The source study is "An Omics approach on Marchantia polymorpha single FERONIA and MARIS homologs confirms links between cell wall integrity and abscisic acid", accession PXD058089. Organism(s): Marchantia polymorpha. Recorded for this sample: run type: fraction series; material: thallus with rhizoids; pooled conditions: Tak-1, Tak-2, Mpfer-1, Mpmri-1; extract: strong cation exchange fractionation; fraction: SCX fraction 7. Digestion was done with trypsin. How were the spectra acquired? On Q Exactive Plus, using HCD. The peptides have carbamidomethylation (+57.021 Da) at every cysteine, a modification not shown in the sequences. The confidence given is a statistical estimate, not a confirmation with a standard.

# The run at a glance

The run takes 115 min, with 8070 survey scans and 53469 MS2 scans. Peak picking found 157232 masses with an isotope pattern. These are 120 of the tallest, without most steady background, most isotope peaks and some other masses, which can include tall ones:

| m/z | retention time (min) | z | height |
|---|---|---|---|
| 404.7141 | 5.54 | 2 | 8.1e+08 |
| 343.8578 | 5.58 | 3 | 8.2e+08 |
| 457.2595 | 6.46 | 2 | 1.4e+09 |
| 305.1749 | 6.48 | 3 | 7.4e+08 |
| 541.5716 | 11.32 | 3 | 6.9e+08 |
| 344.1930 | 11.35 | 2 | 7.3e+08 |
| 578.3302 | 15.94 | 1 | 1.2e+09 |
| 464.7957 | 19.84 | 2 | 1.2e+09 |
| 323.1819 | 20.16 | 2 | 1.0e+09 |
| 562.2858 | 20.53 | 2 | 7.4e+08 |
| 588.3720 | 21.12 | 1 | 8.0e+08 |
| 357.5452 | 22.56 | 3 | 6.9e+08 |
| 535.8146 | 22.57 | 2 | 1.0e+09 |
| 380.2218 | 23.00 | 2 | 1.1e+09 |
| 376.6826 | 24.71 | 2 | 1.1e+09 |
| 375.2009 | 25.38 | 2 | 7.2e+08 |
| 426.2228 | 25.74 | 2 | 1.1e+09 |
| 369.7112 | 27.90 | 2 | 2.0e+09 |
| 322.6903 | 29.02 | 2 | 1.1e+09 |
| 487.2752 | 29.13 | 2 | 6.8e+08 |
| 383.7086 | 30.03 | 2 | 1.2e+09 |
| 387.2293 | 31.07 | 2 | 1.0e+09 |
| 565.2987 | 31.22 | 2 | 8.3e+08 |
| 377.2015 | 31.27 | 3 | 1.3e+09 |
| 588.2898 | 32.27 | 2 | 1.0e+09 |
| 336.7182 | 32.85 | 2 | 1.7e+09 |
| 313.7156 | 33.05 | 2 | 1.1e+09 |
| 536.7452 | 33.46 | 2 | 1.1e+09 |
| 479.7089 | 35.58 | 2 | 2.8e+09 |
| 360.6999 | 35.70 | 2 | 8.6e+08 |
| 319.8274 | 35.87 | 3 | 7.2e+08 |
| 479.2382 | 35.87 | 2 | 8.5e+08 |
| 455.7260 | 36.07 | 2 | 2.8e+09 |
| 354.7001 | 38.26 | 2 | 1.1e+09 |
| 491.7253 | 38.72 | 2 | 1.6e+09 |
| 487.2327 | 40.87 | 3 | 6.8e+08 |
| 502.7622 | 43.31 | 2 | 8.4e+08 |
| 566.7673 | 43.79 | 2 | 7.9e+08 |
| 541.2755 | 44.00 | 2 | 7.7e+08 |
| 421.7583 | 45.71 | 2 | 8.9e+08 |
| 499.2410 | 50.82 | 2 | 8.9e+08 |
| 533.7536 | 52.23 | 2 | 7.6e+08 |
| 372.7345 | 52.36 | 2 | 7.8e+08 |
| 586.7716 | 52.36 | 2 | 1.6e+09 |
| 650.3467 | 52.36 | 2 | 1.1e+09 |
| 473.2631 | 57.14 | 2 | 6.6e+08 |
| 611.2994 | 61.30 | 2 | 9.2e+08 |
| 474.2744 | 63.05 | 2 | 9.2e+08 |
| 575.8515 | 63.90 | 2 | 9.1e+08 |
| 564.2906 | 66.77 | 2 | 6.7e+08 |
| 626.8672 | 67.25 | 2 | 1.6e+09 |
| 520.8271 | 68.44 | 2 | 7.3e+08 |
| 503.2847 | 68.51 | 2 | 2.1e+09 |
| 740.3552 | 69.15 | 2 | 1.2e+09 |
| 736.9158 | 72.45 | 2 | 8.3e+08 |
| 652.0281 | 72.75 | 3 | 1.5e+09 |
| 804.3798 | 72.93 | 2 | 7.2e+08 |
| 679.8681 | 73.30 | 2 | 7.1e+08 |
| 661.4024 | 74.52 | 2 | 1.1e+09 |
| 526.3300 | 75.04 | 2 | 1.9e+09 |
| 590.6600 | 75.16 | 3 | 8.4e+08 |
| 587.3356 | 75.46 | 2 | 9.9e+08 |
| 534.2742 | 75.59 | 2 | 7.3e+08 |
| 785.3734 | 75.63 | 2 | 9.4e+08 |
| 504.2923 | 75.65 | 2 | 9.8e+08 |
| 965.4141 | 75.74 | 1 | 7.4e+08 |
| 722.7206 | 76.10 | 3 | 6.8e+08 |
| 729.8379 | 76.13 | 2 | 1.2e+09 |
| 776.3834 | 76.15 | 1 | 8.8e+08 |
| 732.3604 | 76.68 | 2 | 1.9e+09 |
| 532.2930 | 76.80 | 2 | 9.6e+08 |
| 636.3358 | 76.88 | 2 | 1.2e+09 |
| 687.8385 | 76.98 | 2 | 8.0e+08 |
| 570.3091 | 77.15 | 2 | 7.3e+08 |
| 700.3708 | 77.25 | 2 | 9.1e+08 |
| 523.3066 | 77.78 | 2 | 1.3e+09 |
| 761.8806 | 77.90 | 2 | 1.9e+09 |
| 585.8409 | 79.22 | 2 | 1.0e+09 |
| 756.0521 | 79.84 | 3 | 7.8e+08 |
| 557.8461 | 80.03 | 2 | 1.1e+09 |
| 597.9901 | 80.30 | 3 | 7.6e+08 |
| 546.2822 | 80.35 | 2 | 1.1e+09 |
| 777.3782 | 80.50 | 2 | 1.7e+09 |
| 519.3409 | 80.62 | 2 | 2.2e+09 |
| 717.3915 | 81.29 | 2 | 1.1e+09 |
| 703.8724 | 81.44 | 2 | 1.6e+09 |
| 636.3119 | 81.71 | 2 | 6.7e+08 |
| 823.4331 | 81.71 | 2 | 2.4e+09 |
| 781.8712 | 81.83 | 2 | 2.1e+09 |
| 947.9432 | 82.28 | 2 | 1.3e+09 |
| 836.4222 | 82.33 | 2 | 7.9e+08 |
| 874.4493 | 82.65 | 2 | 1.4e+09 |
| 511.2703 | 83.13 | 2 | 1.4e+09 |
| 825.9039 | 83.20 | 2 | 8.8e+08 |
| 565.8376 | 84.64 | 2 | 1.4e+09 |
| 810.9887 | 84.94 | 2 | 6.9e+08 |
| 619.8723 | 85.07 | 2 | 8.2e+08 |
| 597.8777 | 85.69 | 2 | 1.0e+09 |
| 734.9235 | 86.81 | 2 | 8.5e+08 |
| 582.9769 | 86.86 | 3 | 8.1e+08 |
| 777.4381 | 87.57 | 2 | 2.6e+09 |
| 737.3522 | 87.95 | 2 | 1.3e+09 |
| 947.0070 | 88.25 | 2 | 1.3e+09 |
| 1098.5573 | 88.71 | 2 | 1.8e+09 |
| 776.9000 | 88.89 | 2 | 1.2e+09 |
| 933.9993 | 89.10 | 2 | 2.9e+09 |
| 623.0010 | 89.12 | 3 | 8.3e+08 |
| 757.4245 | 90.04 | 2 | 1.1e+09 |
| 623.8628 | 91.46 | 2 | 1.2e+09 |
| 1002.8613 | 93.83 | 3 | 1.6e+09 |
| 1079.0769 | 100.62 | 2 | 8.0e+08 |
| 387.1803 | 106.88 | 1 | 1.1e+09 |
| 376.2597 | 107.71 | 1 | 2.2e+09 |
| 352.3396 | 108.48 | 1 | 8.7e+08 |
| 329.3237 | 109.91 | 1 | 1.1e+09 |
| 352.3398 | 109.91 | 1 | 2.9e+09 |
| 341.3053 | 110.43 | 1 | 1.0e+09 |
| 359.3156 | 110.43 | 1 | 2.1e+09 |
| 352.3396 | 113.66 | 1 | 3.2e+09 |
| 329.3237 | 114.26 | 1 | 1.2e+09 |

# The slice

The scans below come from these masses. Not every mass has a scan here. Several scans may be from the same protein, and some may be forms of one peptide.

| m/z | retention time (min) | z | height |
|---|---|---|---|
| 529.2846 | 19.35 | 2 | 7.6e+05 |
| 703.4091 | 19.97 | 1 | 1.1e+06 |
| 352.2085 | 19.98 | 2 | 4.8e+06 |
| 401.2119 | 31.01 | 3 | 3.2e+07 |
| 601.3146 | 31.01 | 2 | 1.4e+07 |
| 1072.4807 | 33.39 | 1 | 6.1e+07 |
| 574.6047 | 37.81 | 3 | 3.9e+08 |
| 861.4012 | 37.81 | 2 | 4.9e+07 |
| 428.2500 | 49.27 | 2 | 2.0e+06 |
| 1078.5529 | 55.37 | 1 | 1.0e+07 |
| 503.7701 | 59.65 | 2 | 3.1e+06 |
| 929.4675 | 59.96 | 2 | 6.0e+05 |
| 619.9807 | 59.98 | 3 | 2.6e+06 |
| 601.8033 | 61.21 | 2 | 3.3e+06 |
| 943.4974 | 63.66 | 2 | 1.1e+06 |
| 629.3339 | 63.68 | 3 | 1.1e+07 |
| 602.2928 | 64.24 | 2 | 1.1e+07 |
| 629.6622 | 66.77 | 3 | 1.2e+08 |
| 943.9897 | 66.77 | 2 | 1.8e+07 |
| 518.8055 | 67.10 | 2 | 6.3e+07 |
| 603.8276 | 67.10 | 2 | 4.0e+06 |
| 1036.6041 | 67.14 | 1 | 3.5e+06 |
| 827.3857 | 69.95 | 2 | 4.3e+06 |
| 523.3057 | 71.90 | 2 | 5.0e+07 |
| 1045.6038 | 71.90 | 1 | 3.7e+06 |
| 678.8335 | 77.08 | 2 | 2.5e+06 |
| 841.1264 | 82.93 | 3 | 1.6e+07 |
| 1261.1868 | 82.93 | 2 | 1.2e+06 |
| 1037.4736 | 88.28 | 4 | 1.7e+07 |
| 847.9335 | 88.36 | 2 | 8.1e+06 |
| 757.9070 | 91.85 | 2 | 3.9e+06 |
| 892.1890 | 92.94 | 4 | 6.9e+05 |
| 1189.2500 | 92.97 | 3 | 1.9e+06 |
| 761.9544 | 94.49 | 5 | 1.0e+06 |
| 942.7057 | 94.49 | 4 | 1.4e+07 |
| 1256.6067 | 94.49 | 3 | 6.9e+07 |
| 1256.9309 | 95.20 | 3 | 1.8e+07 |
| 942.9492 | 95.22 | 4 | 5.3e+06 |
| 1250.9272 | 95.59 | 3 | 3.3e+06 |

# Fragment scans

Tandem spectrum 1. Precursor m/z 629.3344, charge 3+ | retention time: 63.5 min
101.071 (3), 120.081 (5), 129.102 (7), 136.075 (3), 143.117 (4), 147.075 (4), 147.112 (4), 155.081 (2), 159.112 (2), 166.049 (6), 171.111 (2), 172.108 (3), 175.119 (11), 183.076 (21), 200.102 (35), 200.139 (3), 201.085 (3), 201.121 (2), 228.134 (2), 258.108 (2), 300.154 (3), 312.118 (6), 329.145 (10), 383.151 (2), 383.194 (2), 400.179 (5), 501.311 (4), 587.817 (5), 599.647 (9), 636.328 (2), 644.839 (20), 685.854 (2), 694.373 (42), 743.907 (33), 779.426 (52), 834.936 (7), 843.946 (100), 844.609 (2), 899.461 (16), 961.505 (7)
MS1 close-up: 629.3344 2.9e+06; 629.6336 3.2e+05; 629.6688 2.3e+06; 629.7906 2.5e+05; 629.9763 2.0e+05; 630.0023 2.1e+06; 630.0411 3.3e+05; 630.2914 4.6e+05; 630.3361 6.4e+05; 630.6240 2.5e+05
Best hit: AQEAVVNGRPFSENLVR
Confidence: 99%
Protein: F-ATPase gamma subunit (Mp_5g19870, A0AAF6BK76)
Fragment assignments:
101.071,imm. Q
120.081,imm. F
143.117,internal AV-CO
171.111,internal AV
172.108,a2
175.119,y1
183.076,b2-NH3
200.102,b2
200.139,internal NL-CO
201.085,internal EA
228.134,internal NL
258.108,internal QE
300.154,internal EAV
312.118,b3-NH3
329.145,b3
383.151,b4-NH3
400.179,b4
501.311,y4
587.817,y10^2
636.328,y11-NH3^2
644.839,y11^2
685.854,y12-NH3^2
694.373,y12^2
743.907,y13^2
779.426,y14^2
834.936,y15-H2O^2
843.946,y15^2
899.461,y16-NH3^2
961.505,y8

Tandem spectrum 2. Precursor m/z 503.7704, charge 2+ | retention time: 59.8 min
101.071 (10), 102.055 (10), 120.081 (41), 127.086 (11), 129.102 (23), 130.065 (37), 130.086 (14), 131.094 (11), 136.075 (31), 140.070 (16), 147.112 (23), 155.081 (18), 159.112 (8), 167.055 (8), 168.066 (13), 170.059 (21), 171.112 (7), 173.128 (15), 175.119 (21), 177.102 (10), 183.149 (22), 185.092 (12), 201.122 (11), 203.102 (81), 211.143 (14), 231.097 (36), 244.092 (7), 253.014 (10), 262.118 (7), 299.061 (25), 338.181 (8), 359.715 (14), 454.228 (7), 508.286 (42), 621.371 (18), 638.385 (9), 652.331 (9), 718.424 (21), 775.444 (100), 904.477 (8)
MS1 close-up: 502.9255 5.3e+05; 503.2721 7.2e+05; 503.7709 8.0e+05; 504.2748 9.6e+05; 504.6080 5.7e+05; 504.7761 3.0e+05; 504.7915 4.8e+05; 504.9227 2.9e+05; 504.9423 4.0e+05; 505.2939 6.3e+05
Best hit: TEGPLGLYR picked at isotope +1
Confidence: 90%
Protein: Mitochondrial carrier protein (AXG93_2891s1300, A0A176WNQ9)
Fragment assignments:
102.055,imm. E
127.086,internal GP-CO
136.075,imm. Y
155.081,internal GP
171.112,internal LG
175.119,y1
183.149,internal PL-CO
203.102,a2
211.143,internal PL
231.097,b2
338.181,y2
359.715,y6^2
508.286,y4
621.371,y5
718.424,y6
775.444,y7

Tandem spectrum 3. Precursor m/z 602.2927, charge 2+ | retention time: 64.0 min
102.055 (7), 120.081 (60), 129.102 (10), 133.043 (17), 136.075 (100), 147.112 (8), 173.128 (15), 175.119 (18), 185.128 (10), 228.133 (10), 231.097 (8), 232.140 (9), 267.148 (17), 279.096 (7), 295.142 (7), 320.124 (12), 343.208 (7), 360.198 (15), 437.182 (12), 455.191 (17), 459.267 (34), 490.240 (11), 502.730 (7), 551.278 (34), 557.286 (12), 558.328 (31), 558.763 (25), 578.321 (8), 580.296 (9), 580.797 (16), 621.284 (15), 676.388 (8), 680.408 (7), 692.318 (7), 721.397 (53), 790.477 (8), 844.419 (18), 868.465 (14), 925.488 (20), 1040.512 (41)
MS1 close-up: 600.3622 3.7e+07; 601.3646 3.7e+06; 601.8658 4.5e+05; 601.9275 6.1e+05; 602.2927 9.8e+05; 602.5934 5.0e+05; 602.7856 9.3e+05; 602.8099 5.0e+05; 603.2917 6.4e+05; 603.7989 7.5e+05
Best hit: YN[+0.9840]GFYVVQGR
Confidence: 99%
Protein: Dirigent protein (Mp_3g22420, A0AAF6B3L4)
Fragment assignments:
120.081,imm. F
136.075,imm. Y
175.119,y1
228.133,internal VQ
232.140,y2
279.096,b2
320.124,internal N[+0.9840]GF
360.198,y3
459.267,y4
721.397,y6
868.465,y7
925.488,y8
1040.512,y9

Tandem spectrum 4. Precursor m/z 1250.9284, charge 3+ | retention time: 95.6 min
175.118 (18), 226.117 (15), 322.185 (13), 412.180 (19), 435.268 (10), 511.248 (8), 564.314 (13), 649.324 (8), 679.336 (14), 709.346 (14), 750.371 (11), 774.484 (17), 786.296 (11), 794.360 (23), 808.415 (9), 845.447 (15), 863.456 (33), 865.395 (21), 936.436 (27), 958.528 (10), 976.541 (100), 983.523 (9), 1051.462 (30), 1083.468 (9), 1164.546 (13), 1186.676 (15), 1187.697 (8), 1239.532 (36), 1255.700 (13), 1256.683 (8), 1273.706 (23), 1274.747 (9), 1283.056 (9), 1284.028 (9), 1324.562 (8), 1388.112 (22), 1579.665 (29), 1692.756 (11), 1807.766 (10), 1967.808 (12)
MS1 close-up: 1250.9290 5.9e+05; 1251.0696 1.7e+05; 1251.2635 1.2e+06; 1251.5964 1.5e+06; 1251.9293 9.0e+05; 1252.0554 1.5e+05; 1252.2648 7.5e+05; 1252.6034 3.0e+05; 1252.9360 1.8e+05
Best hit: SDPVIHTLLPLSPQGEVCDIN[-17.0265]GTCLDAADDELFR
Confidence: 70%
Protein: F-ATPase gamma subunit (Mp_5g19870, A0AAF6BK76), if the peptide is right
Fragment assignments:
175.118,y1
226.117,internal PQ
322.185,y2
412.180,internal PQGE
435.268,y3
511.248,internal PQGEV
564.314,y4
649.324,b6
679.336,y5
750.371,b7
794.360,y6
845.447,b8-H2O
863.456,b8
865.395,y7
936.436,y8
958.528,b9-H2O
976.541,b9
1051.462,y9
1164.546,y10
1186.676,b11
1239.532,y22^2
1255.700,b12-H2O
1273.706,b12
1283.056,y23^2
1324.562,y11
1388.112,y25^2
1579.665,y14
1692.756,y15
1807.766,y16
1967.808,y17

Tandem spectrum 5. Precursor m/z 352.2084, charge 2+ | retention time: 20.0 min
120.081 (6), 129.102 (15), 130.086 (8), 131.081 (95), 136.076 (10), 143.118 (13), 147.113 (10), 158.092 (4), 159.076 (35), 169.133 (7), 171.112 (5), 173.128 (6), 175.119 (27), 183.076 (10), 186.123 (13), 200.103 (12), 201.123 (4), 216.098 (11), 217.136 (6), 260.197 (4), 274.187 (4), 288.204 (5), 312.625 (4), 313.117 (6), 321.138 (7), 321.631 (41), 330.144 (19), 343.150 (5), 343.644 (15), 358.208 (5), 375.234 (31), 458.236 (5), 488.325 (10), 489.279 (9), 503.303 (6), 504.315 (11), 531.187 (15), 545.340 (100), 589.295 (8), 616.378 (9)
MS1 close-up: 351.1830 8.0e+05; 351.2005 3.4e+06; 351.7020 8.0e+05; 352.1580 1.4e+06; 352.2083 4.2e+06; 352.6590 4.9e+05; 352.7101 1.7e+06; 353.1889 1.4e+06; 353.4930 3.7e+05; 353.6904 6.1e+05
Best hit: SAGLTVR
Confidence: 90%
Protein: Plastid lipid-associated protein/fibrillin conserved domain-containing protein (MARPO_0012s0134, A0A2R6XJB0)
Fragment assignments:
131.081,a2
143.118,internal GL-CO
158.092,y1-NH3
159.076,b2
171.112,internal GL
173.128,internal TV-CO
175.119,y1
201.123,internal TV
216.098,b3
274.187,y2
358.208,y3-NH3
375.234,y3
545.340,y5
616.378,y6

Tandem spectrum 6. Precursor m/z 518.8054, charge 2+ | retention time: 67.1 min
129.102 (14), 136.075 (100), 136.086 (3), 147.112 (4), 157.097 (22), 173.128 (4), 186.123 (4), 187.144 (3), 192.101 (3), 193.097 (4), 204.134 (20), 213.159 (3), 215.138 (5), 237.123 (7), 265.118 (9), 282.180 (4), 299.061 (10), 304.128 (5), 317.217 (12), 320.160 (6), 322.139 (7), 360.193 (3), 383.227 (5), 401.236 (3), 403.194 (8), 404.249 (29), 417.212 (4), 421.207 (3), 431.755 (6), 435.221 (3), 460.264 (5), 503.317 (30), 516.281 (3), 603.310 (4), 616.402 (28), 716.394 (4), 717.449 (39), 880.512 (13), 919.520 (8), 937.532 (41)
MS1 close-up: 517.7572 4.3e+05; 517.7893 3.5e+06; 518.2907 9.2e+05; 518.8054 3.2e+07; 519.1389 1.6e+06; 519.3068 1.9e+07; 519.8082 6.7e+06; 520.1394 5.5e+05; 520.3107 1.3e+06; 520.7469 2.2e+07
Best hit: VGYTIVSIGK
Confidence: 99%
Protein: F-ATPase gamma subunit (Mp_5g19870, A0AAF6BK76)
Fragment assignments:
129.102,a2
136.075,imm. Y
147.112,y1
157.097,b2
186.123,y2-H2O
187.144,internal TI-CO
204.134,y2
213.159,internal IV
215.138,internal TI
237.123,internal YT-CO
265.118,internal YT
304.128,internal GYT-H2O
317.217,y3
320.160,b3
322.139,internal GYT
401.236,internal TIVS
403.194,b4-H2O
404.249,y4
421.207,b4
431.755,y8-H2O^2
435.221,internal GYTI
460.264,y9-H2O^2
503.317,y5
516.281,b5-H2O
616.402,y6
717.449,y7
880.512,y8
919.520,y9-H2O
937.532,y9

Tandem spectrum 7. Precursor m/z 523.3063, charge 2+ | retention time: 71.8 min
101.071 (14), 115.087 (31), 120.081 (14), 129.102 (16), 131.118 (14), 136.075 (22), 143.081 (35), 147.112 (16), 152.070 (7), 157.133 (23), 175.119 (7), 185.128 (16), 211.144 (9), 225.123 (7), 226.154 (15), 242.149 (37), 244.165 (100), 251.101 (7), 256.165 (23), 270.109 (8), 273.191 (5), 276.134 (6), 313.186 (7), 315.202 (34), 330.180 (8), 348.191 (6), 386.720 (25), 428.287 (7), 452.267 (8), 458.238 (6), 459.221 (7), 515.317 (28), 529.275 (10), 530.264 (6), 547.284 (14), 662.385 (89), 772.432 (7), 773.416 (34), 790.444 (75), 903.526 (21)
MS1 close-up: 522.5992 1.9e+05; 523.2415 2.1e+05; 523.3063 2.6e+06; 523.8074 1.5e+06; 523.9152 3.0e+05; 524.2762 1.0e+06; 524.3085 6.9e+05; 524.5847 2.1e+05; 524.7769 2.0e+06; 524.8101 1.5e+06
Best hit: AAIQFSLAPK
Confidence: 99%
Protein: Stress-response A/B barrel domain-containing protein (AXG93_3128s1120, A0A176WGP8)
Fragment assignments:
101.071,imm. Q
115.087,a2
120.081,imm. F
129.102,y1-H2O
143.081,b2
147.112,y1
157.133,internal AI-CO
185.128,internal AI
226.154,y2-H2O
242.149,internal IQ
244.165,y2
256.165,b3
276.134,internal QF
313.186,internal AIQ
315.202,y3
330.180,internal FSL-H2O
348.191,internal FSL
386.720,y7-H2O^2
428.287,y4
452.267,y8^2
515.317,y5
662.385,y6
772.432,y7-H2O
773.416,y7-NH3
790.444,y7
903.526,y8

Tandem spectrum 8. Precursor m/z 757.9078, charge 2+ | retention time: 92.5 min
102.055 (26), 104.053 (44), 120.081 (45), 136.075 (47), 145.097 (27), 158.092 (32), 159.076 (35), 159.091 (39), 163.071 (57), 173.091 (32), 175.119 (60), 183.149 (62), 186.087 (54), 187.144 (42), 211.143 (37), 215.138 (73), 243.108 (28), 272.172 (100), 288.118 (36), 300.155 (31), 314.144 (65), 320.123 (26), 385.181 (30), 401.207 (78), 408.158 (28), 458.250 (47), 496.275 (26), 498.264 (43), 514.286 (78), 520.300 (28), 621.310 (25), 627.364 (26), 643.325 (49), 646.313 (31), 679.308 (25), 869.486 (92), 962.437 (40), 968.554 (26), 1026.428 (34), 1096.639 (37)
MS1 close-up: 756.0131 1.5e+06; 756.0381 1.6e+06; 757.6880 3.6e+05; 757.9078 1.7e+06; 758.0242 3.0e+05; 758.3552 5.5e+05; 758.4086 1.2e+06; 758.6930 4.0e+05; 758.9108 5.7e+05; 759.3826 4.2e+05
Best hit: ITGEILEIVAGANASG
Confidence: 99%
Protein: F-ATPase gamma subunit (Mp_5g19870, A0AAF6BK76)
Fragment assignments:
102.055,imm. E
163.071,y2
187.144,a2
215.138,b2
243.108,internal GAN
288.118,internal TGE
300.155,internal GEI
314.144,internal AGAN
401.207,b4
496.275,b5-H2O
514.286,b5
627.364,b6
646.313,y8
869.486,b8
968.554,b9
1096.639,b11

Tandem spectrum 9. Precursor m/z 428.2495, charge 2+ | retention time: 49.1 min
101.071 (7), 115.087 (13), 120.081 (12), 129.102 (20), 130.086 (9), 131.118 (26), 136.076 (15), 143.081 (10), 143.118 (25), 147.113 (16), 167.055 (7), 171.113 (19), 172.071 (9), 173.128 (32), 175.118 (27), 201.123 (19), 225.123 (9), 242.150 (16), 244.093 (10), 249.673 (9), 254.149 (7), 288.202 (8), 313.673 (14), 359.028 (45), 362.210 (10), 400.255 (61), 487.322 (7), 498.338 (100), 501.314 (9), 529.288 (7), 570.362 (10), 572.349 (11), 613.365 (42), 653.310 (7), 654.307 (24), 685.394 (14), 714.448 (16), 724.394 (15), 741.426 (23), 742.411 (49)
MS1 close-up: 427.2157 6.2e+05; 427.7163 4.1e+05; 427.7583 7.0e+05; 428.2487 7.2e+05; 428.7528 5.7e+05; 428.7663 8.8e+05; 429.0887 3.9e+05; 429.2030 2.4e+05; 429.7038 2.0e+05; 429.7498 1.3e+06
Best hit: LGDGIPGVK
Confidence: 99%
Protein: Stress-response A/B barrel domain-containing protein (AXG93_3128s1120, A0A176WGP8)
Fragment assignments:
129.102,y1-H2O
130.086,y1-NH3
143.118,a2
147.113,y1
171.113,b2
254.149,internal PGV
400.255,y4
570.362,y6
685.394,y7
724.394,y8-H2O
742.411,y8

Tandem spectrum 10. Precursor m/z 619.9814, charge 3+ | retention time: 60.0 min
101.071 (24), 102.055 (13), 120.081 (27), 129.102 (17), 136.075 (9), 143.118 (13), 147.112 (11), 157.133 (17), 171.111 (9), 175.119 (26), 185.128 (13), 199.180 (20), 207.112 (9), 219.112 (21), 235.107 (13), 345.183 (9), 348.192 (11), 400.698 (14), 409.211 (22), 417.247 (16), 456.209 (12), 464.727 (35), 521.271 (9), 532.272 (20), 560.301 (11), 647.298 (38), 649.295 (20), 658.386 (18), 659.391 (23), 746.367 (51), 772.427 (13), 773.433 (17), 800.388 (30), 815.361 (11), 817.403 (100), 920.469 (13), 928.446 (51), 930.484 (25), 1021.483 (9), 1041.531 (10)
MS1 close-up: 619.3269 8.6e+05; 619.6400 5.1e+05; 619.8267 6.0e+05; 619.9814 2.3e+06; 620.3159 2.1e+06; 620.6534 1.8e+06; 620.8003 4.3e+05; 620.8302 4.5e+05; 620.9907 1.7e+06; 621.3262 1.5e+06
Best hit: LADRDTQQIAVDDLER
Confidence: 99%
Protein: TOG domain-containing protein (Mp_3g24000, A0AAF6B465)
Fragment assignments:
101.071,imm. Q
102.055,imm. E
143.118,internal AV-CO
157.133,a2
171.111,internal AV
175.119,y1
185.128,b2
400.698,b7^2
417.247,y3
456.209,b8-NH3^2
464.727,b8^2
521.271,b9^2
532.272,y4
647.298,y5
746.367,y6
800.388,b7
817.403,y7
928.446,b8
930.484,y8
1041.531,b9

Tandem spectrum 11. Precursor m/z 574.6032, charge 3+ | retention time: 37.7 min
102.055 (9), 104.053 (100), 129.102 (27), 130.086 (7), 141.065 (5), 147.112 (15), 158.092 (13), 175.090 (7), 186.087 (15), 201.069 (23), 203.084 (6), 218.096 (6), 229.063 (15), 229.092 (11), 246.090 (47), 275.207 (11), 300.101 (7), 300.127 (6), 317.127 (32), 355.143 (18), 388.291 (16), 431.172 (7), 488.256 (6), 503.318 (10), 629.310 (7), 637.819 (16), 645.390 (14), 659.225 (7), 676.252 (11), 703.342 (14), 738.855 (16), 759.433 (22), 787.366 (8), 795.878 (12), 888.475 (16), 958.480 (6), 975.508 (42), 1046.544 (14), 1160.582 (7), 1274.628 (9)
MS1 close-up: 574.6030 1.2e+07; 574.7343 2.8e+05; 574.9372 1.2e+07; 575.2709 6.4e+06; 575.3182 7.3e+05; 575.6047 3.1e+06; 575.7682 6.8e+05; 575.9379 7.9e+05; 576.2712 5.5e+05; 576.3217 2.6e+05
Best hit: MNAMNNASENAADLKK
Confidence: 99%
Protein: F-ATPase gamma subunit (Mp_5g19870, A0AAF6BK76)
Fragment assignments:
102.055,imm. E
104.053,imm. M
129.102,y1-H2O
130.086,y1-NH3
147.112,y1
158.092,internal NA-CO
175.090,internal AM-CO
186.087,internal NA
203.084,internal AM
218.096,a2
229.063,b2-NH3
229.092,internal NN
246.090,b2
275.207,y2
300.101,b3-NH3
300.127,internal NNA
317.127,b3
388.291,y3
431.172,internal NAMN
488.256,y9^2
503.318,y4
629.310,y12-NH3^2
637.819,y12^2
645.390,y6
659.225,b6-NH3
676.252,b6
703.342,y13^2
738.855,y14^2
759.433,y7
787.366,y15-NH3^2
795.878,y15^2
888.475,y8
958.480,y9-NH3
975.508,y9
1046.544,y10
1160.582,y11
1274.628,y12

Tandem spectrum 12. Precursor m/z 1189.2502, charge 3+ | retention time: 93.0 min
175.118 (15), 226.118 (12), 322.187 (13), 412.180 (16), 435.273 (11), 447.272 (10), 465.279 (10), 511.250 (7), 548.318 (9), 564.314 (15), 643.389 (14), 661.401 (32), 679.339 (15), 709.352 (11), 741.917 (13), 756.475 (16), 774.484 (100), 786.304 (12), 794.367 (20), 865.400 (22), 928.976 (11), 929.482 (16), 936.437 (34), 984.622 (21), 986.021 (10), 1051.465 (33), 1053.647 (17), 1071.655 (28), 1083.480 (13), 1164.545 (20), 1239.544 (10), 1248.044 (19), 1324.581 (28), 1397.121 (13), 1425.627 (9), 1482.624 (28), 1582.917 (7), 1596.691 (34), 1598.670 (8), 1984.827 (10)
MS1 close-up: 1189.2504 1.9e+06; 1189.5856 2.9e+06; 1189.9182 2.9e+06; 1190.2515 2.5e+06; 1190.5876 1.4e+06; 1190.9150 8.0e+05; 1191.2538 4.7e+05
Best hit: PVIHTLLPLSPQGEVCDINGTCLDAADDELFR
Confidence: 99%
Protein: F-ATPase gamma subunit (Mp_5g19870, A0AAF6BK76)
Fragment assignments:
175.118,y1
226.118,internal PQ
322.187,y2
412.180,internal PQGE
435.273,y3
447.272,b4
465.279,internal IHTL
511.250,internal PQGEV
548.318,b5
564.314,y4
643.389,b6-H2O
661.401,b6
679.339,y5
741.917,b14^2
756.475,b7-H2O
774.484,b7
794.367,y6
865.400,y7
928.976,b17^2
929.482,b17^2 13C
936.437,y8
984.622,b9
1051.465,y9
1053.647,b10-H2O
1071.655,b10
1164.545,y10
1248.044,y22^2
1324.581,y11
1425.627,y12
1596.691,y14
1984.827,y17

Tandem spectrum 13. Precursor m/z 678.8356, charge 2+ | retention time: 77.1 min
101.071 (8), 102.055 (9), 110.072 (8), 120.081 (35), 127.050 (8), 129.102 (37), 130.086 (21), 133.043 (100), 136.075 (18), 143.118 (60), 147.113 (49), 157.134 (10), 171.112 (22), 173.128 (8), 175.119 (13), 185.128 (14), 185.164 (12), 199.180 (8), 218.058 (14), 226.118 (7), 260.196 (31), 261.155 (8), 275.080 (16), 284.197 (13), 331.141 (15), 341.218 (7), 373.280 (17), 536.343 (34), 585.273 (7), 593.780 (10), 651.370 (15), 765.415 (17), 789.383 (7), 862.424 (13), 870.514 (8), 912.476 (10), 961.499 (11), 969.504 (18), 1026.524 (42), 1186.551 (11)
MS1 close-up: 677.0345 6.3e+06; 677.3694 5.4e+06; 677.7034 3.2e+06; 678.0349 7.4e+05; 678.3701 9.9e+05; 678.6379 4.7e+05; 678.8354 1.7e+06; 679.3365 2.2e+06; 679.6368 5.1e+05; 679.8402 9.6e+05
Best hit: GLCGGFNN[+0.9840]YIIK
Confidence: 95%
Protein: F-ATPase gamma subunit (Mp_5g19870, A0AAF6BK76)
Fragment assignments:
120.081,imm. F
129.102,y1-H2O
130.086,y1-NH3
133.043,imm. C(cam)
136.075,imm. Y
143.118,a2
147.113,y1
171.112,b2
218.058,internal CG
260.196,y2
275.080,internal CGG
331.141,b3
373.280,y3
536.343,y4
593.780,y10^2
651.370,y5
765.415,y6
912.476,y7
969.504,y8
1026.524,y9
1186.551,y10

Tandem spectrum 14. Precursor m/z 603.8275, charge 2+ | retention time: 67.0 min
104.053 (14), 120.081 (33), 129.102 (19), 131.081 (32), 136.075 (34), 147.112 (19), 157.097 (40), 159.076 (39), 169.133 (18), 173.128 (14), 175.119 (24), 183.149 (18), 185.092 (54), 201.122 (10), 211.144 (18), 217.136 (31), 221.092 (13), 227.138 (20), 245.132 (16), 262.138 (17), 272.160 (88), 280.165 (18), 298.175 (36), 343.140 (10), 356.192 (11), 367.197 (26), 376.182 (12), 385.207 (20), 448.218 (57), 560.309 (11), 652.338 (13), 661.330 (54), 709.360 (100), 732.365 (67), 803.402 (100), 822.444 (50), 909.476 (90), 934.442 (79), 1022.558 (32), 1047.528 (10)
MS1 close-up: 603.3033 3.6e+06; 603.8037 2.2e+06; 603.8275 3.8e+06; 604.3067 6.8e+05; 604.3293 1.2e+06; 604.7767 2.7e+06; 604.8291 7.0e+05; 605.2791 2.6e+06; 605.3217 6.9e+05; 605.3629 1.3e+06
Best hit: SPLSLGSVYQR
Confidence: 99%
Protein: Plastid lipid-associated protein/fibrillin conserved domain-containing protein (MARPO_0012s0134, A0A2R6XJB0)
Fragment assignments:
136.075,imm. Y
157.097,a2
175.119,y1
185.092,b2
280.165,b3-H2O
298.175,b3
367.197,b4-H2O
385.207,b4
560.309,y10^2
652.338,y5
709.360,y6
822.444,y7
909.476,y8
1022.558,y9

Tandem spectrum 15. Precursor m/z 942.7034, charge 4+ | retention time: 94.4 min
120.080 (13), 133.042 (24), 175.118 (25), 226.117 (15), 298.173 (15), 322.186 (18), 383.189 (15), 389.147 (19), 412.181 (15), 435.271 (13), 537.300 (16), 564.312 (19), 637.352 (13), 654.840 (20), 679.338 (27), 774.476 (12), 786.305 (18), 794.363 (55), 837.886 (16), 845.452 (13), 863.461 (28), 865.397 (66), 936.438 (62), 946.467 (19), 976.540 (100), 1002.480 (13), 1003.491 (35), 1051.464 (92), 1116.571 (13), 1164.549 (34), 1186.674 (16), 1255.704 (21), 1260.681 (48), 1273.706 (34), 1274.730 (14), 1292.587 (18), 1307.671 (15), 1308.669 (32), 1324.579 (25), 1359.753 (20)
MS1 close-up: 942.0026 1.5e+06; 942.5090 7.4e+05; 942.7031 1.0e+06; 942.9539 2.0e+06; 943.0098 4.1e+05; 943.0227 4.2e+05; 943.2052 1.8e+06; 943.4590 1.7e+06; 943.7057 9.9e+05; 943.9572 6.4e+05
Against scan 12, this peptide measures about 202.06 Da heavier. Recurring here: that scan's y4, y5, y6, y7, y8, y9, y10 and y11. Moved by the same mass: that scan's b6 to 863.461 (b8 here), b7 to 976.540 (b9 here), b9 to 1186.674 (b11 here), b10 to 1273.706 (b12 here).
Best hit: SDPVIHTLLPLSPQGEVCDINGTCLDAADDELFR
Confidence: 90%
Protein: F-ATPase gamma subunit (Mp_5g19870, A0AAF6BK76)
Fragment assignments:
120.080,imm. F
133.042,imm. C(cam)
175.118,y1
226.117,internal PQ
298.173,internal PLS
322.186,y2
389.147,internal EVC
412.181,internal PQGE
435.271,y3
537.300,b10^2
564.312,y4
637.352,b12^2
679.338,y5
794.363,y6
845.452,b8-H2O
863.461,b8
865.397,y7
936.438,y8
976.540,b9
1051.464,y9
1164.549,y10
1186.674,b11
1255.704,b12-H2O
1273.706,b12
1324.579,y11

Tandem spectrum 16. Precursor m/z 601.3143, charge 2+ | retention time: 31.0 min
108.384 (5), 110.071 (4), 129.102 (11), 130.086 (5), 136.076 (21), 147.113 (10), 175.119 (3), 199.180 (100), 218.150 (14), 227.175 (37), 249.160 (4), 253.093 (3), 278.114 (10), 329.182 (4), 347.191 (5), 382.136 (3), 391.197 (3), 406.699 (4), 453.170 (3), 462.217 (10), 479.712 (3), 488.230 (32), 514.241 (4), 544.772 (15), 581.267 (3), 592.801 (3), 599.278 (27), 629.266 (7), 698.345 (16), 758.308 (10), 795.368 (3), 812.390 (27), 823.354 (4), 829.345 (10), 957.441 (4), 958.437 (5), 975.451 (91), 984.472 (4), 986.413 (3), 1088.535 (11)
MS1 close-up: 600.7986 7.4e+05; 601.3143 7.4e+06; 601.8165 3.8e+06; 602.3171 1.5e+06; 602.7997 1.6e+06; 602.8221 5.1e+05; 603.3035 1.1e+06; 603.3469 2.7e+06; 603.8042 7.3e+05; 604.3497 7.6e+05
Best hit: IIYNVHDEAK
Confidence: 99%
Protein: U-box domain-containing protein (Mp_zg00480, A0A679E5V7)
Fragment assignments:
110.071,imm. H
129.102,y1-H2O
130.086,y1-NH3
136.076,imm. Y
147.113,y1
199.180,a2
218.150,y2
227.175,b2
253.093,internal HD
278.114,internal YN
329.182,y3-H2O
347.191,y3
382.136,internal HDE
391.197,internal IYN
406.699,y7^2
453.170,internal HDEA
462.217,y4
479.712,y8-NH3^2
488.230,y8^2
514.241,internal YNVH
544.772,y9^2
581.267,y5-H2O
592.801,parent-NH3^2
599.278,y5
698.345,y6
795.368,y7-NH3
812.390,y7
957.441,y8-H2O
958.437,y8-H2O 13C
975.451,y8
984.472,b8
1088.535,y9

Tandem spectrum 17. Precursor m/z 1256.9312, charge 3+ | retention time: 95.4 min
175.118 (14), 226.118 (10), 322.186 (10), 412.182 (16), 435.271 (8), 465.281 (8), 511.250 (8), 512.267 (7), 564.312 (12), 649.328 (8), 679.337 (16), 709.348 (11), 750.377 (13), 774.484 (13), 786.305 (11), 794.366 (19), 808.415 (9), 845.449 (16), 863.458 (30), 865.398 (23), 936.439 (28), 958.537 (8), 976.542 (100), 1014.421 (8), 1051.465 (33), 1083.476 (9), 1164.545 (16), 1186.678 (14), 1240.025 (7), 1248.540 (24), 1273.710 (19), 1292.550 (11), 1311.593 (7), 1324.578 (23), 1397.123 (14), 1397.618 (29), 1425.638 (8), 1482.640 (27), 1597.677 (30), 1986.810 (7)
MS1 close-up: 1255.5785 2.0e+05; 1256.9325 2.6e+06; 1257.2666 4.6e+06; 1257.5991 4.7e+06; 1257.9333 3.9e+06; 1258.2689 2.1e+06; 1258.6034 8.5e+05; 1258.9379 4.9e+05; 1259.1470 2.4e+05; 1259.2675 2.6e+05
Compared with scan 15, this peptide measures about 0.99 Da heavier. The peaks in common include that scan's y4, y5, y6, y7, y8, y9, y10 and y11.
Best hit: SDPVIHTLLPLSPQGEVCDIN[+0.9840]GTCLDAADDELFR
Confidence: 98%
Protein: F-ATPase gamma subunit (Mp_5g19870, A0AAF6BK76)
Fragment assignments:
175.118,y1
226.118,internal PQ
322.186,y2
412.182,internal PQGE
435.271,y3
465.281,internal IHTL
511.250,internal PQGEV
512.267,b5
564.312,y4
649.328,b6
679.337,y5
750.377,b7
794.366,y6
845.449,b8-H2O
863.458,b8
865.398,y7
936.439,y8
958.537,b9-H2O
976.542,b9
1051.465,y9
1164.545,y10
1186.678,b11
1240.025,y22-NH3^2
1248.540,y22^2
1273.710,b12
1324.578,y11
1397.123,y25^2
1397.618,y25^2 13C
1425.638,y12
1482.640,y13
1597.677,y14

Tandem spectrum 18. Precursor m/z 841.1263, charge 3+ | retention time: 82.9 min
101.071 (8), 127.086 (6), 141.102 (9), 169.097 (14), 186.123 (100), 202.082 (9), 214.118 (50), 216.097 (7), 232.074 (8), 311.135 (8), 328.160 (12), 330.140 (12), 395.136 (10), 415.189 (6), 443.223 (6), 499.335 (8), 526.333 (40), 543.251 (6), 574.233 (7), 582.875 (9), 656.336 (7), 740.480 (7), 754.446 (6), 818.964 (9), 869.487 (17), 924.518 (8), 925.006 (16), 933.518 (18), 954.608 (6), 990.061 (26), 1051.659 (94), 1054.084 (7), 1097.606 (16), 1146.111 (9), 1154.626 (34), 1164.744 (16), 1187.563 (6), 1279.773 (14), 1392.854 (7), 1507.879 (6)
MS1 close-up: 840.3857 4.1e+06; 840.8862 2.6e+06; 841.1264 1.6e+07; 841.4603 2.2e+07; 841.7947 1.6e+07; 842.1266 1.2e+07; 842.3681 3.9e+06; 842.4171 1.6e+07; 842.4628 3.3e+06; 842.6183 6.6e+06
Best hit: NVNSQLQTEDIDIPLTQIRPVK
Confidence: 99%
Protein: F-ATPase gamma subunit (Mp_5g19870, A0AAF6BK76)
Fragment assignments:
101.071,imm. Q
186.123,a2
202.082,internal NS
214.118,b2
216.097,internal SQ
311.135,b3-NH3
328.160,b3
330.140,internal NSQ
415.189,b4
443.223,internal NSQL
499.335,y4
526.333,y9^2
543.251,b5
582.875,y10^2
656.336,b6
740.480,y6
754.446,y13^2
818.964,y14^2
869.487,y15^2
924.518,y16-H2O^2
925.006,y16-NH3^2
933.518,y16^2
954.608,y8
990.061,y17^2
1051.659,y9
1054.084,y18^2
1097.606,y19^2
1146.111,y20-NH3^2
1154.626,y20^2
1164.744,y10
1279.773,y11
1392.854,y12
1507.879,y13

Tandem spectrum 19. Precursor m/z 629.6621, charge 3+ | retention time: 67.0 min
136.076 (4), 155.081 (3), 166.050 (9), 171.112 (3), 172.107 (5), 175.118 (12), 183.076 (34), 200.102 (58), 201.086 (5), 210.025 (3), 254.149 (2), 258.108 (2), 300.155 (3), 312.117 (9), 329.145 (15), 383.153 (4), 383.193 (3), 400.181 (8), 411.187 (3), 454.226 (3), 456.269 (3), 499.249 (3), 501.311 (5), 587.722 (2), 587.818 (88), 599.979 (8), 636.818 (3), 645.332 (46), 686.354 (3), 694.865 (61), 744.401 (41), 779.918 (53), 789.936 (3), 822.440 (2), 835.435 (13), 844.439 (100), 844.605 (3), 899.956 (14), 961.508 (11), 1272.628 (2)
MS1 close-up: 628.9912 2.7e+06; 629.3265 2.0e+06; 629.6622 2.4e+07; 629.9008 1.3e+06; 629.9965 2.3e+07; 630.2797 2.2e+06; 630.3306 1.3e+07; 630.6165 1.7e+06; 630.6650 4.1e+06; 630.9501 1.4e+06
Compared with scan 1, the neutral mass is about 0.98 Da heavier. The peaks in common include that scan's b2, b3, b4, y1, y4, y8 and y10^2. Shifted by that mass, divided by the ion's charge: that scan's y11^2 to 645.332, y12^2 to 694.865, y13^2 to 744.401, y14^2 to 779.918, y15^2 to 844.439.
Best hit: AQEAVVN[+0.9840]GRPFSENLVR
Confidence: 99%
Protein: F-ATPase gamma subunit (Mp_5g19870, A0AAF6BK76)
Fragment assignments:
171.112,internal AV
172.107,a2
175.118,y1
183.076,b2-NH3
200.102,b2
201.086,internal EA
258.108,internal QE
300.155,internal EAV
312.117,b3-NH3
329.145,b3
383.153,b4-NH3
400.181,b4
499.249,b5
501.311,y4
587.818,y10^2
636.818,y11-NH3^2
645.332,y11^2
686.354,y12-NH3^2
694.865,y12^2
744.401,y13^2
779.918,y14^2
835.435,y15-H2O^2
844.439,y15^2
899.956,y16-NH3^2
961.508,y8
1272.628,y11-NH3

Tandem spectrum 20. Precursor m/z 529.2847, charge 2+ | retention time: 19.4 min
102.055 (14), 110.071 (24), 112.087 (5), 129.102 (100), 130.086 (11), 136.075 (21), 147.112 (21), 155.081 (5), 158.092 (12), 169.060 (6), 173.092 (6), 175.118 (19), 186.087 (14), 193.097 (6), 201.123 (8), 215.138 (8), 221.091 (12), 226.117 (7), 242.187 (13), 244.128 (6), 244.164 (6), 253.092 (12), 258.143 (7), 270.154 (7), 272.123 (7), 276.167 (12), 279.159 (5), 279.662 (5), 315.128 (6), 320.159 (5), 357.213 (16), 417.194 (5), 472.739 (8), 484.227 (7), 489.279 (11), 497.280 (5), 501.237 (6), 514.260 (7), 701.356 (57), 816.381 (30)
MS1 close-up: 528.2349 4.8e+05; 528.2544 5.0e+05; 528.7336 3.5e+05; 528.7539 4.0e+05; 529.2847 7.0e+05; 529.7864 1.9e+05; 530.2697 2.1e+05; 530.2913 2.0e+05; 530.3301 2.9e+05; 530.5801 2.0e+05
Best hit: LKDPDTNVR
Confidence: 90%
Protein: TOG domain-containing protein (Mp_3g24000, A0AAF6B465)
Fragment assignments:
112.087,imm. R-NH3
158.092,y1-NH3
175.118,y1
242.187,b2
357.213,b3
472.739,y8^2
489.279,y4
701.356,y6
816.381,y7

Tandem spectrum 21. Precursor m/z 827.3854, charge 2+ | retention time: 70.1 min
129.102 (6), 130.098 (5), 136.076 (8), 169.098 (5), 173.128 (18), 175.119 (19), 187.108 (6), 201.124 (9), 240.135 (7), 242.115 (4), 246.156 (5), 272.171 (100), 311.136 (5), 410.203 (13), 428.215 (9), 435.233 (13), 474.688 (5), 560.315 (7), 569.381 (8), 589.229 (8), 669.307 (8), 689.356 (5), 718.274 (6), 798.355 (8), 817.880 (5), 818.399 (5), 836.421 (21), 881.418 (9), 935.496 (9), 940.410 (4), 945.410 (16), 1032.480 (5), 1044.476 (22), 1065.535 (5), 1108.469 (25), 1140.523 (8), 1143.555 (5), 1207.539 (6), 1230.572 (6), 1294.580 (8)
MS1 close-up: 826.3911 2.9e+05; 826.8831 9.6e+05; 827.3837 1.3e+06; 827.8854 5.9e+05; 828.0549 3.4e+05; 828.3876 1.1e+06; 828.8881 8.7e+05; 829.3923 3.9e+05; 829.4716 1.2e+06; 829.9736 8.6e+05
Best hit: QDYRCLEELSNAR
Confidence: 95%
Protein: Tetratricopeptide repeat protein 37 (Mp_1g26080, A0AAF6AUE3)
Fragment assignments:
136.076,imm. Y
175.119,y1
246.156,y2
560.315,y5
689.356,y6
818.399,y7
1207.539,b9
1294.580,b10

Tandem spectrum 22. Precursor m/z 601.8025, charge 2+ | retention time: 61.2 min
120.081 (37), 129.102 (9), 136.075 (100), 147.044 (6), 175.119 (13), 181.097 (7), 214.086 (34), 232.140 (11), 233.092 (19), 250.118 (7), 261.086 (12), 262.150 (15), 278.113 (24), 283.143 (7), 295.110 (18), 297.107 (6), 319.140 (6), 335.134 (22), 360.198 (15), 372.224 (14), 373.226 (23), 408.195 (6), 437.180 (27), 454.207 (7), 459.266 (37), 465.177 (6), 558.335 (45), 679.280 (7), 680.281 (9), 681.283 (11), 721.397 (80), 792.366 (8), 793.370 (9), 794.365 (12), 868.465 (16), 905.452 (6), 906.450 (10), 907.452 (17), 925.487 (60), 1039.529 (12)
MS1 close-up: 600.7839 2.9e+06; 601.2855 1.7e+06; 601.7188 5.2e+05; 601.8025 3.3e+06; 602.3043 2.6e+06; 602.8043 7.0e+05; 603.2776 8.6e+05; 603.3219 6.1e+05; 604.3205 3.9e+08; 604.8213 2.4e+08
Compared with scan 3, the neutral mass is about 0.98 Da lighter. The peaks in common include that scan's y1, y2, y3, y4, y6, y7 and y8. Moved by the same mass: scan 3's b2 to 278.113, y9 to 1039.529.
Best hit: YNGFYVVQGR
Confidence: 99%
Protein: Dirigent protein (Mp_3g22420, A0AAF6B3L4)
Fragment assignments:
120.081,imm. F
136.075,imm. Y
175.119,y1
232.140,y2
250.118,a2
261.086,b2-NH3
278.113,b2
319.140,internal NGF
335.134,b3
360.198,y3
459.266,y4
465.177,b4-NH3
558.335,y5
721.397,y6
868.465,y7
925.487,y8
1039.529,y9
Further peaks fit a co-eluting peptide: FM[+15.9949]IIACADSR, charge 2, m/z 600.28; its peaks: y2 262.150, b2 295.110, b3 408.195, y6 679.280, y7 792.366, y8 905.452

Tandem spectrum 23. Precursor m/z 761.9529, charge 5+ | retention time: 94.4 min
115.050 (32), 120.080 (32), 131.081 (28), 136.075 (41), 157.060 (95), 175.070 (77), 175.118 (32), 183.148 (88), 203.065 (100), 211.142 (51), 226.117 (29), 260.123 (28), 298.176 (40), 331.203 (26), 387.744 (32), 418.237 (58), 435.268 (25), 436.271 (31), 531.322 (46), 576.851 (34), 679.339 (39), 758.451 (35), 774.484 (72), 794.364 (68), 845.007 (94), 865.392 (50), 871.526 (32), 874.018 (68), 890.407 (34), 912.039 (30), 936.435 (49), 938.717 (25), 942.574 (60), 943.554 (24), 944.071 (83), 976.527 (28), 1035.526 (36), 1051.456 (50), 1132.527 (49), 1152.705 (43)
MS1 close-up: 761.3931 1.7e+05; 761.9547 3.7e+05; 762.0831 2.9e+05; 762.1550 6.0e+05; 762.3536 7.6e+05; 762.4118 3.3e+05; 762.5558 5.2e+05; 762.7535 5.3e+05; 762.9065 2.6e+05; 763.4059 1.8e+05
Best hit: SDPVIHTLLPLSPQGEVCDINGTCLDAADDELFR with a calcium ion in place of two protons (+37.947 Da) (unlocalised)
Confidence: 40%
Protein: F-ATPase gamma subunit (Mp_5g19870, A0AAF6BK76), if the peptide is right
Fragment assignments:
120.080,imm. F
175.070,a2
175.118,y1
203.065,b2
298.176,internal PLS
418.237,y3-NH3
435.268,y3
679.339,y5
794.364,y6
865.392,y7
936.435,y8
976.527,b9
1051.456,y9

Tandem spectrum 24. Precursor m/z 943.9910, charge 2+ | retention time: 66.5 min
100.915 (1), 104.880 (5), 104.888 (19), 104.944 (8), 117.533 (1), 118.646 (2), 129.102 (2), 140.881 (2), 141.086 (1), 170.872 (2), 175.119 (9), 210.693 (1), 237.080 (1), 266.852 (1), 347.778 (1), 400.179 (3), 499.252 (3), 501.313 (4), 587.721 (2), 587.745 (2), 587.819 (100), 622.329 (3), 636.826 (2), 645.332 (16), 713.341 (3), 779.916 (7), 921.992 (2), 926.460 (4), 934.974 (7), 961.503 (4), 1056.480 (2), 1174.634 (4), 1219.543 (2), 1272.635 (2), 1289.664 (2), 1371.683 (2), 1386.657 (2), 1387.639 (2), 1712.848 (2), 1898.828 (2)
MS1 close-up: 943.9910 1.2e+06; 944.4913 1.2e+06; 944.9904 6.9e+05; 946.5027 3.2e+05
The same neutral mass as scan 19, in a different charge state and at about the same time. The peaks in common include scan 19's b4, b5, y1, y4, y8, y10^2, y11^2 and y14^2.
Best hit: AQEAVVN[+0.9840]GRPFSENLVR
Confidence: 99%
Protein: F-ATPase gamma subunit (Mp_5g19870, A0AAF6BK76)
Fragment assignments:
175.119,y1
400.179,b4
499.252,b5
501.313,y4
587.819,y10^2
636.826,y11-NH3^2
645.332,y11^2
713.341,b7
779.916,y14^2
926.460,b9
934.974,parent-H2O^2
961.503,y8
1174.634,y10
1272.635,y11-NH3
1289.664,y11
1371.683,y12-NH3
1386.657,b13
1712.848,b16

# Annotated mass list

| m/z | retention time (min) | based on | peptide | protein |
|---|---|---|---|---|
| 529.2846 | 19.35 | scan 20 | LKDPDTNVR | TOG domain-containing protein (A0AAF6B465) |
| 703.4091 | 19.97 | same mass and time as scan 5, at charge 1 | SAGLTVR | Plastid lipid-associated protein/fibrillin conserved domain-containing protein (A0A2R6XJB0) |
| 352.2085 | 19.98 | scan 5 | SAGLTVR | Plastid lipid-associated protein/fibrillin conserved domain-containing protein (A0A2R6XJB0) |
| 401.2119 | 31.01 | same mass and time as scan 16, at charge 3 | IIYNVHDEAK | U-box domain-containing protein (A0A679E5V7) |
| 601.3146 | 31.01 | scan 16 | IIYNVHDEAK | U-box domain-containing protein (A0A679E5V7) |
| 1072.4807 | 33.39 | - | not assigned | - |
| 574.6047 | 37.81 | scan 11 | MNAMNNASENAADLKK | F-ATPase gamma subunit (A0AAF6BK76) |
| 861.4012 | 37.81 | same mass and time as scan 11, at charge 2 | MNAMNNASENAADLKK | F-ATPase gamma subunit (A0AAF6BK76) |
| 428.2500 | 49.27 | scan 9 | LGDGIPGVK | Stress-response A/B barrel domain-containing protein (A0A176WGP8) |
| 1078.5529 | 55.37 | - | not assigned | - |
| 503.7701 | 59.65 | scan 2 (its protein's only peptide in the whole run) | TEGPLGLYR picked at isotope +1 | Mitochondrial carrier protein (A0A176WNQ9) (rests on one peptide) |
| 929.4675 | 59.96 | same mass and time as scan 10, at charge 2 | LADRDTQQIAVDDLER | TOG domain-containing protein (A0AAF6B465) |
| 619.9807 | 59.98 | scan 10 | LADRDTQQIAVDDLER | TOG domain-containing protein (A0AAF6B465) |
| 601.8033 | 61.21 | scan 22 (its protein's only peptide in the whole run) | YNGFYVVQGR | Dirigent protein (A0AAF6B3L4) (rests on one peptide) |
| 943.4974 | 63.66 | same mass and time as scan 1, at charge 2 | AQEAVVNGRPFSENLVR | F-ATPase gamma subunit (A0AAF6BK76) |
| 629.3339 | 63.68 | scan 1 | AQEAVVNGRPFSENLVR | F-ATPase gamma subunit (A0AAF6BK76) |
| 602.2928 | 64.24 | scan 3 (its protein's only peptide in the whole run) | YN[+0.9840]GFYVVQGR | Dirigent protein (A0AAF6B3L4) (rests on one peptide) |
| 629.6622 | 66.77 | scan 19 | AQEAVVN[+0.9840]GRPFSENLVR | F-ATPase gamma subunit (A0AAF6BK76) |
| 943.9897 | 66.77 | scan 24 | AQEAVVN[+0.9840]GRPFSENLVR | F-ATPase gamma subunit (A0AAF6BK76) |
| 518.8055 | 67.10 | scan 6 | VGYTIVSIGK | F-ATPase gamma subunit (A0AAF6BK76) |
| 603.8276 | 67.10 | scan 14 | SPLSLGSVYQR | Plastid lipid-associated protein/fibrillin conserved domain-containing protein (A0A2R6XJB0) |
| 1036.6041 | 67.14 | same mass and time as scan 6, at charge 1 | VGYTIVSIGK | F-ATPase gamma subunit (A0AAF6BK76) |
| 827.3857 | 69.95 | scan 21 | QDYRCLEELSNAR | Tetratricopeptide repeat protein 37 (A0AAF6AUE3) |
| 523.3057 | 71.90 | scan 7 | AAIQFSLAPK | Stress-response A/B barrel domain-containing protein (A0A176WGP8) |
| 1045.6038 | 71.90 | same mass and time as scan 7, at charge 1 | AAIQFSLAPK | Stress-response A/B barrel domain-containing protein (A0A176WGP8) |
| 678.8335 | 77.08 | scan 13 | GLCGGFNN[+0.9840]YIIK | F-ATPase gamma subunit (A0AAF6BK76) |
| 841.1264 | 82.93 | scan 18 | NVNSQLQTEDIDIPLTQIRPVK | F-ATPase gamma subunit (A0AAF6BK76) |
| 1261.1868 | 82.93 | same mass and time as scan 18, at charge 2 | NVNSQLQTEDIDIPLTQIRPVK | F-ATPase gamma subunit (A0AAF6BK76) |
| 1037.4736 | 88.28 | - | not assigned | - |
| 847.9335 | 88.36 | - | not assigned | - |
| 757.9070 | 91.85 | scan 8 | ITGEILEIVAGANASG | F-ATPase gamma subunit (A0AAF6BK76) |
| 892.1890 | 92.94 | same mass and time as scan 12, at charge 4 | PVIHTLLPLSPQGEVCDINGTCLDAADDELFR | F-ATPase gamma subunit (A0AAF6BK76) |
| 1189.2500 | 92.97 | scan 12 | PVIHTLLPLSPQGEVCDINGTCLDAADDELFR | F-ATPase gamma subunit (A0AAF6BK76) |
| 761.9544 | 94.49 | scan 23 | SDPVIHTLLPLSPQGEVCDINGTCLDAADDELFR with a calcium ion in place of two protons (+37.947 Da) (unlocalised) (only a guess) | F-ATPase gamma subunit (A0AAF6BK76), if the peptide is right |
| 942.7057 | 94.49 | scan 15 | SDPVIHTLLPLSPQGEVCDINGTCLDAADDELFR | F-ATPase gamma subunit (A0AAF6BK76) |
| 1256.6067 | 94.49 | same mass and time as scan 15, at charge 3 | SDPVIHTLLPLSPQGEVCDINGTCLDAADDELFR | F-ATPase gamma subunit (A0AAF6BK76) |
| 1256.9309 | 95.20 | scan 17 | SDPVIHTLLPLSPQGEVCDIN[+0.9840]GTCLDAADDELFR | F-ATPase gamma subunit (A0AAF6BK76) |
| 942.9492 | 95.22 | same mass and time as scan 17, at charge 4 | SDPVIHTLLPLSPQGEVCDIN[+0.9840]GTCLDAADDELFR | F-ATPase gamma subunit (A0AAF6BK76) |
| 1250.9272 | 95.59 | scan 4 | SDPVIHTLLPLSPQGEVCDIN[-17.0265]GTCLDAADDELFR (uncertain) | F-ATPase gamma subunit (A0AAF6BK76), if the peptide is right |

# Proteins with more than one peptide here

- Scans 1, 6, 8, 11, 12, 13, 15, 17, 18, 19 and 24: 8 peptides of F-ATPase gamma subunit (Mp_5g19870, A0AAF6BK76). These scans cover residues 95-111, 115-136, 148-159, 173-182, 243-276, 340-355 and 369-384 of its 384 residues. Scans 4 and 23 may belong here too.
- Scans 5 and 14: 2 peptides of Plastid lipid-associated protein/fibrillin conserved domain-containing protein (MARPO_0012s0134, A0A2R6XJB0). These scans cover residues 63-69 and 163-173 of its 282 residues.
- Scans 7 and 9: 2 peptides of Stress-response A/B barrel domain-containing protein (AXG93_3128s1120, A0A176WGP8). These scans cover residues 35-43 and 98-107 of its 108 residues.
- Scans 10 and 20: 2 peptides of TOG domain-containing protein (Mp_3g24000, A0AAF6B465). These scans cover residues 34-49 and 111-119 of its 942 residues.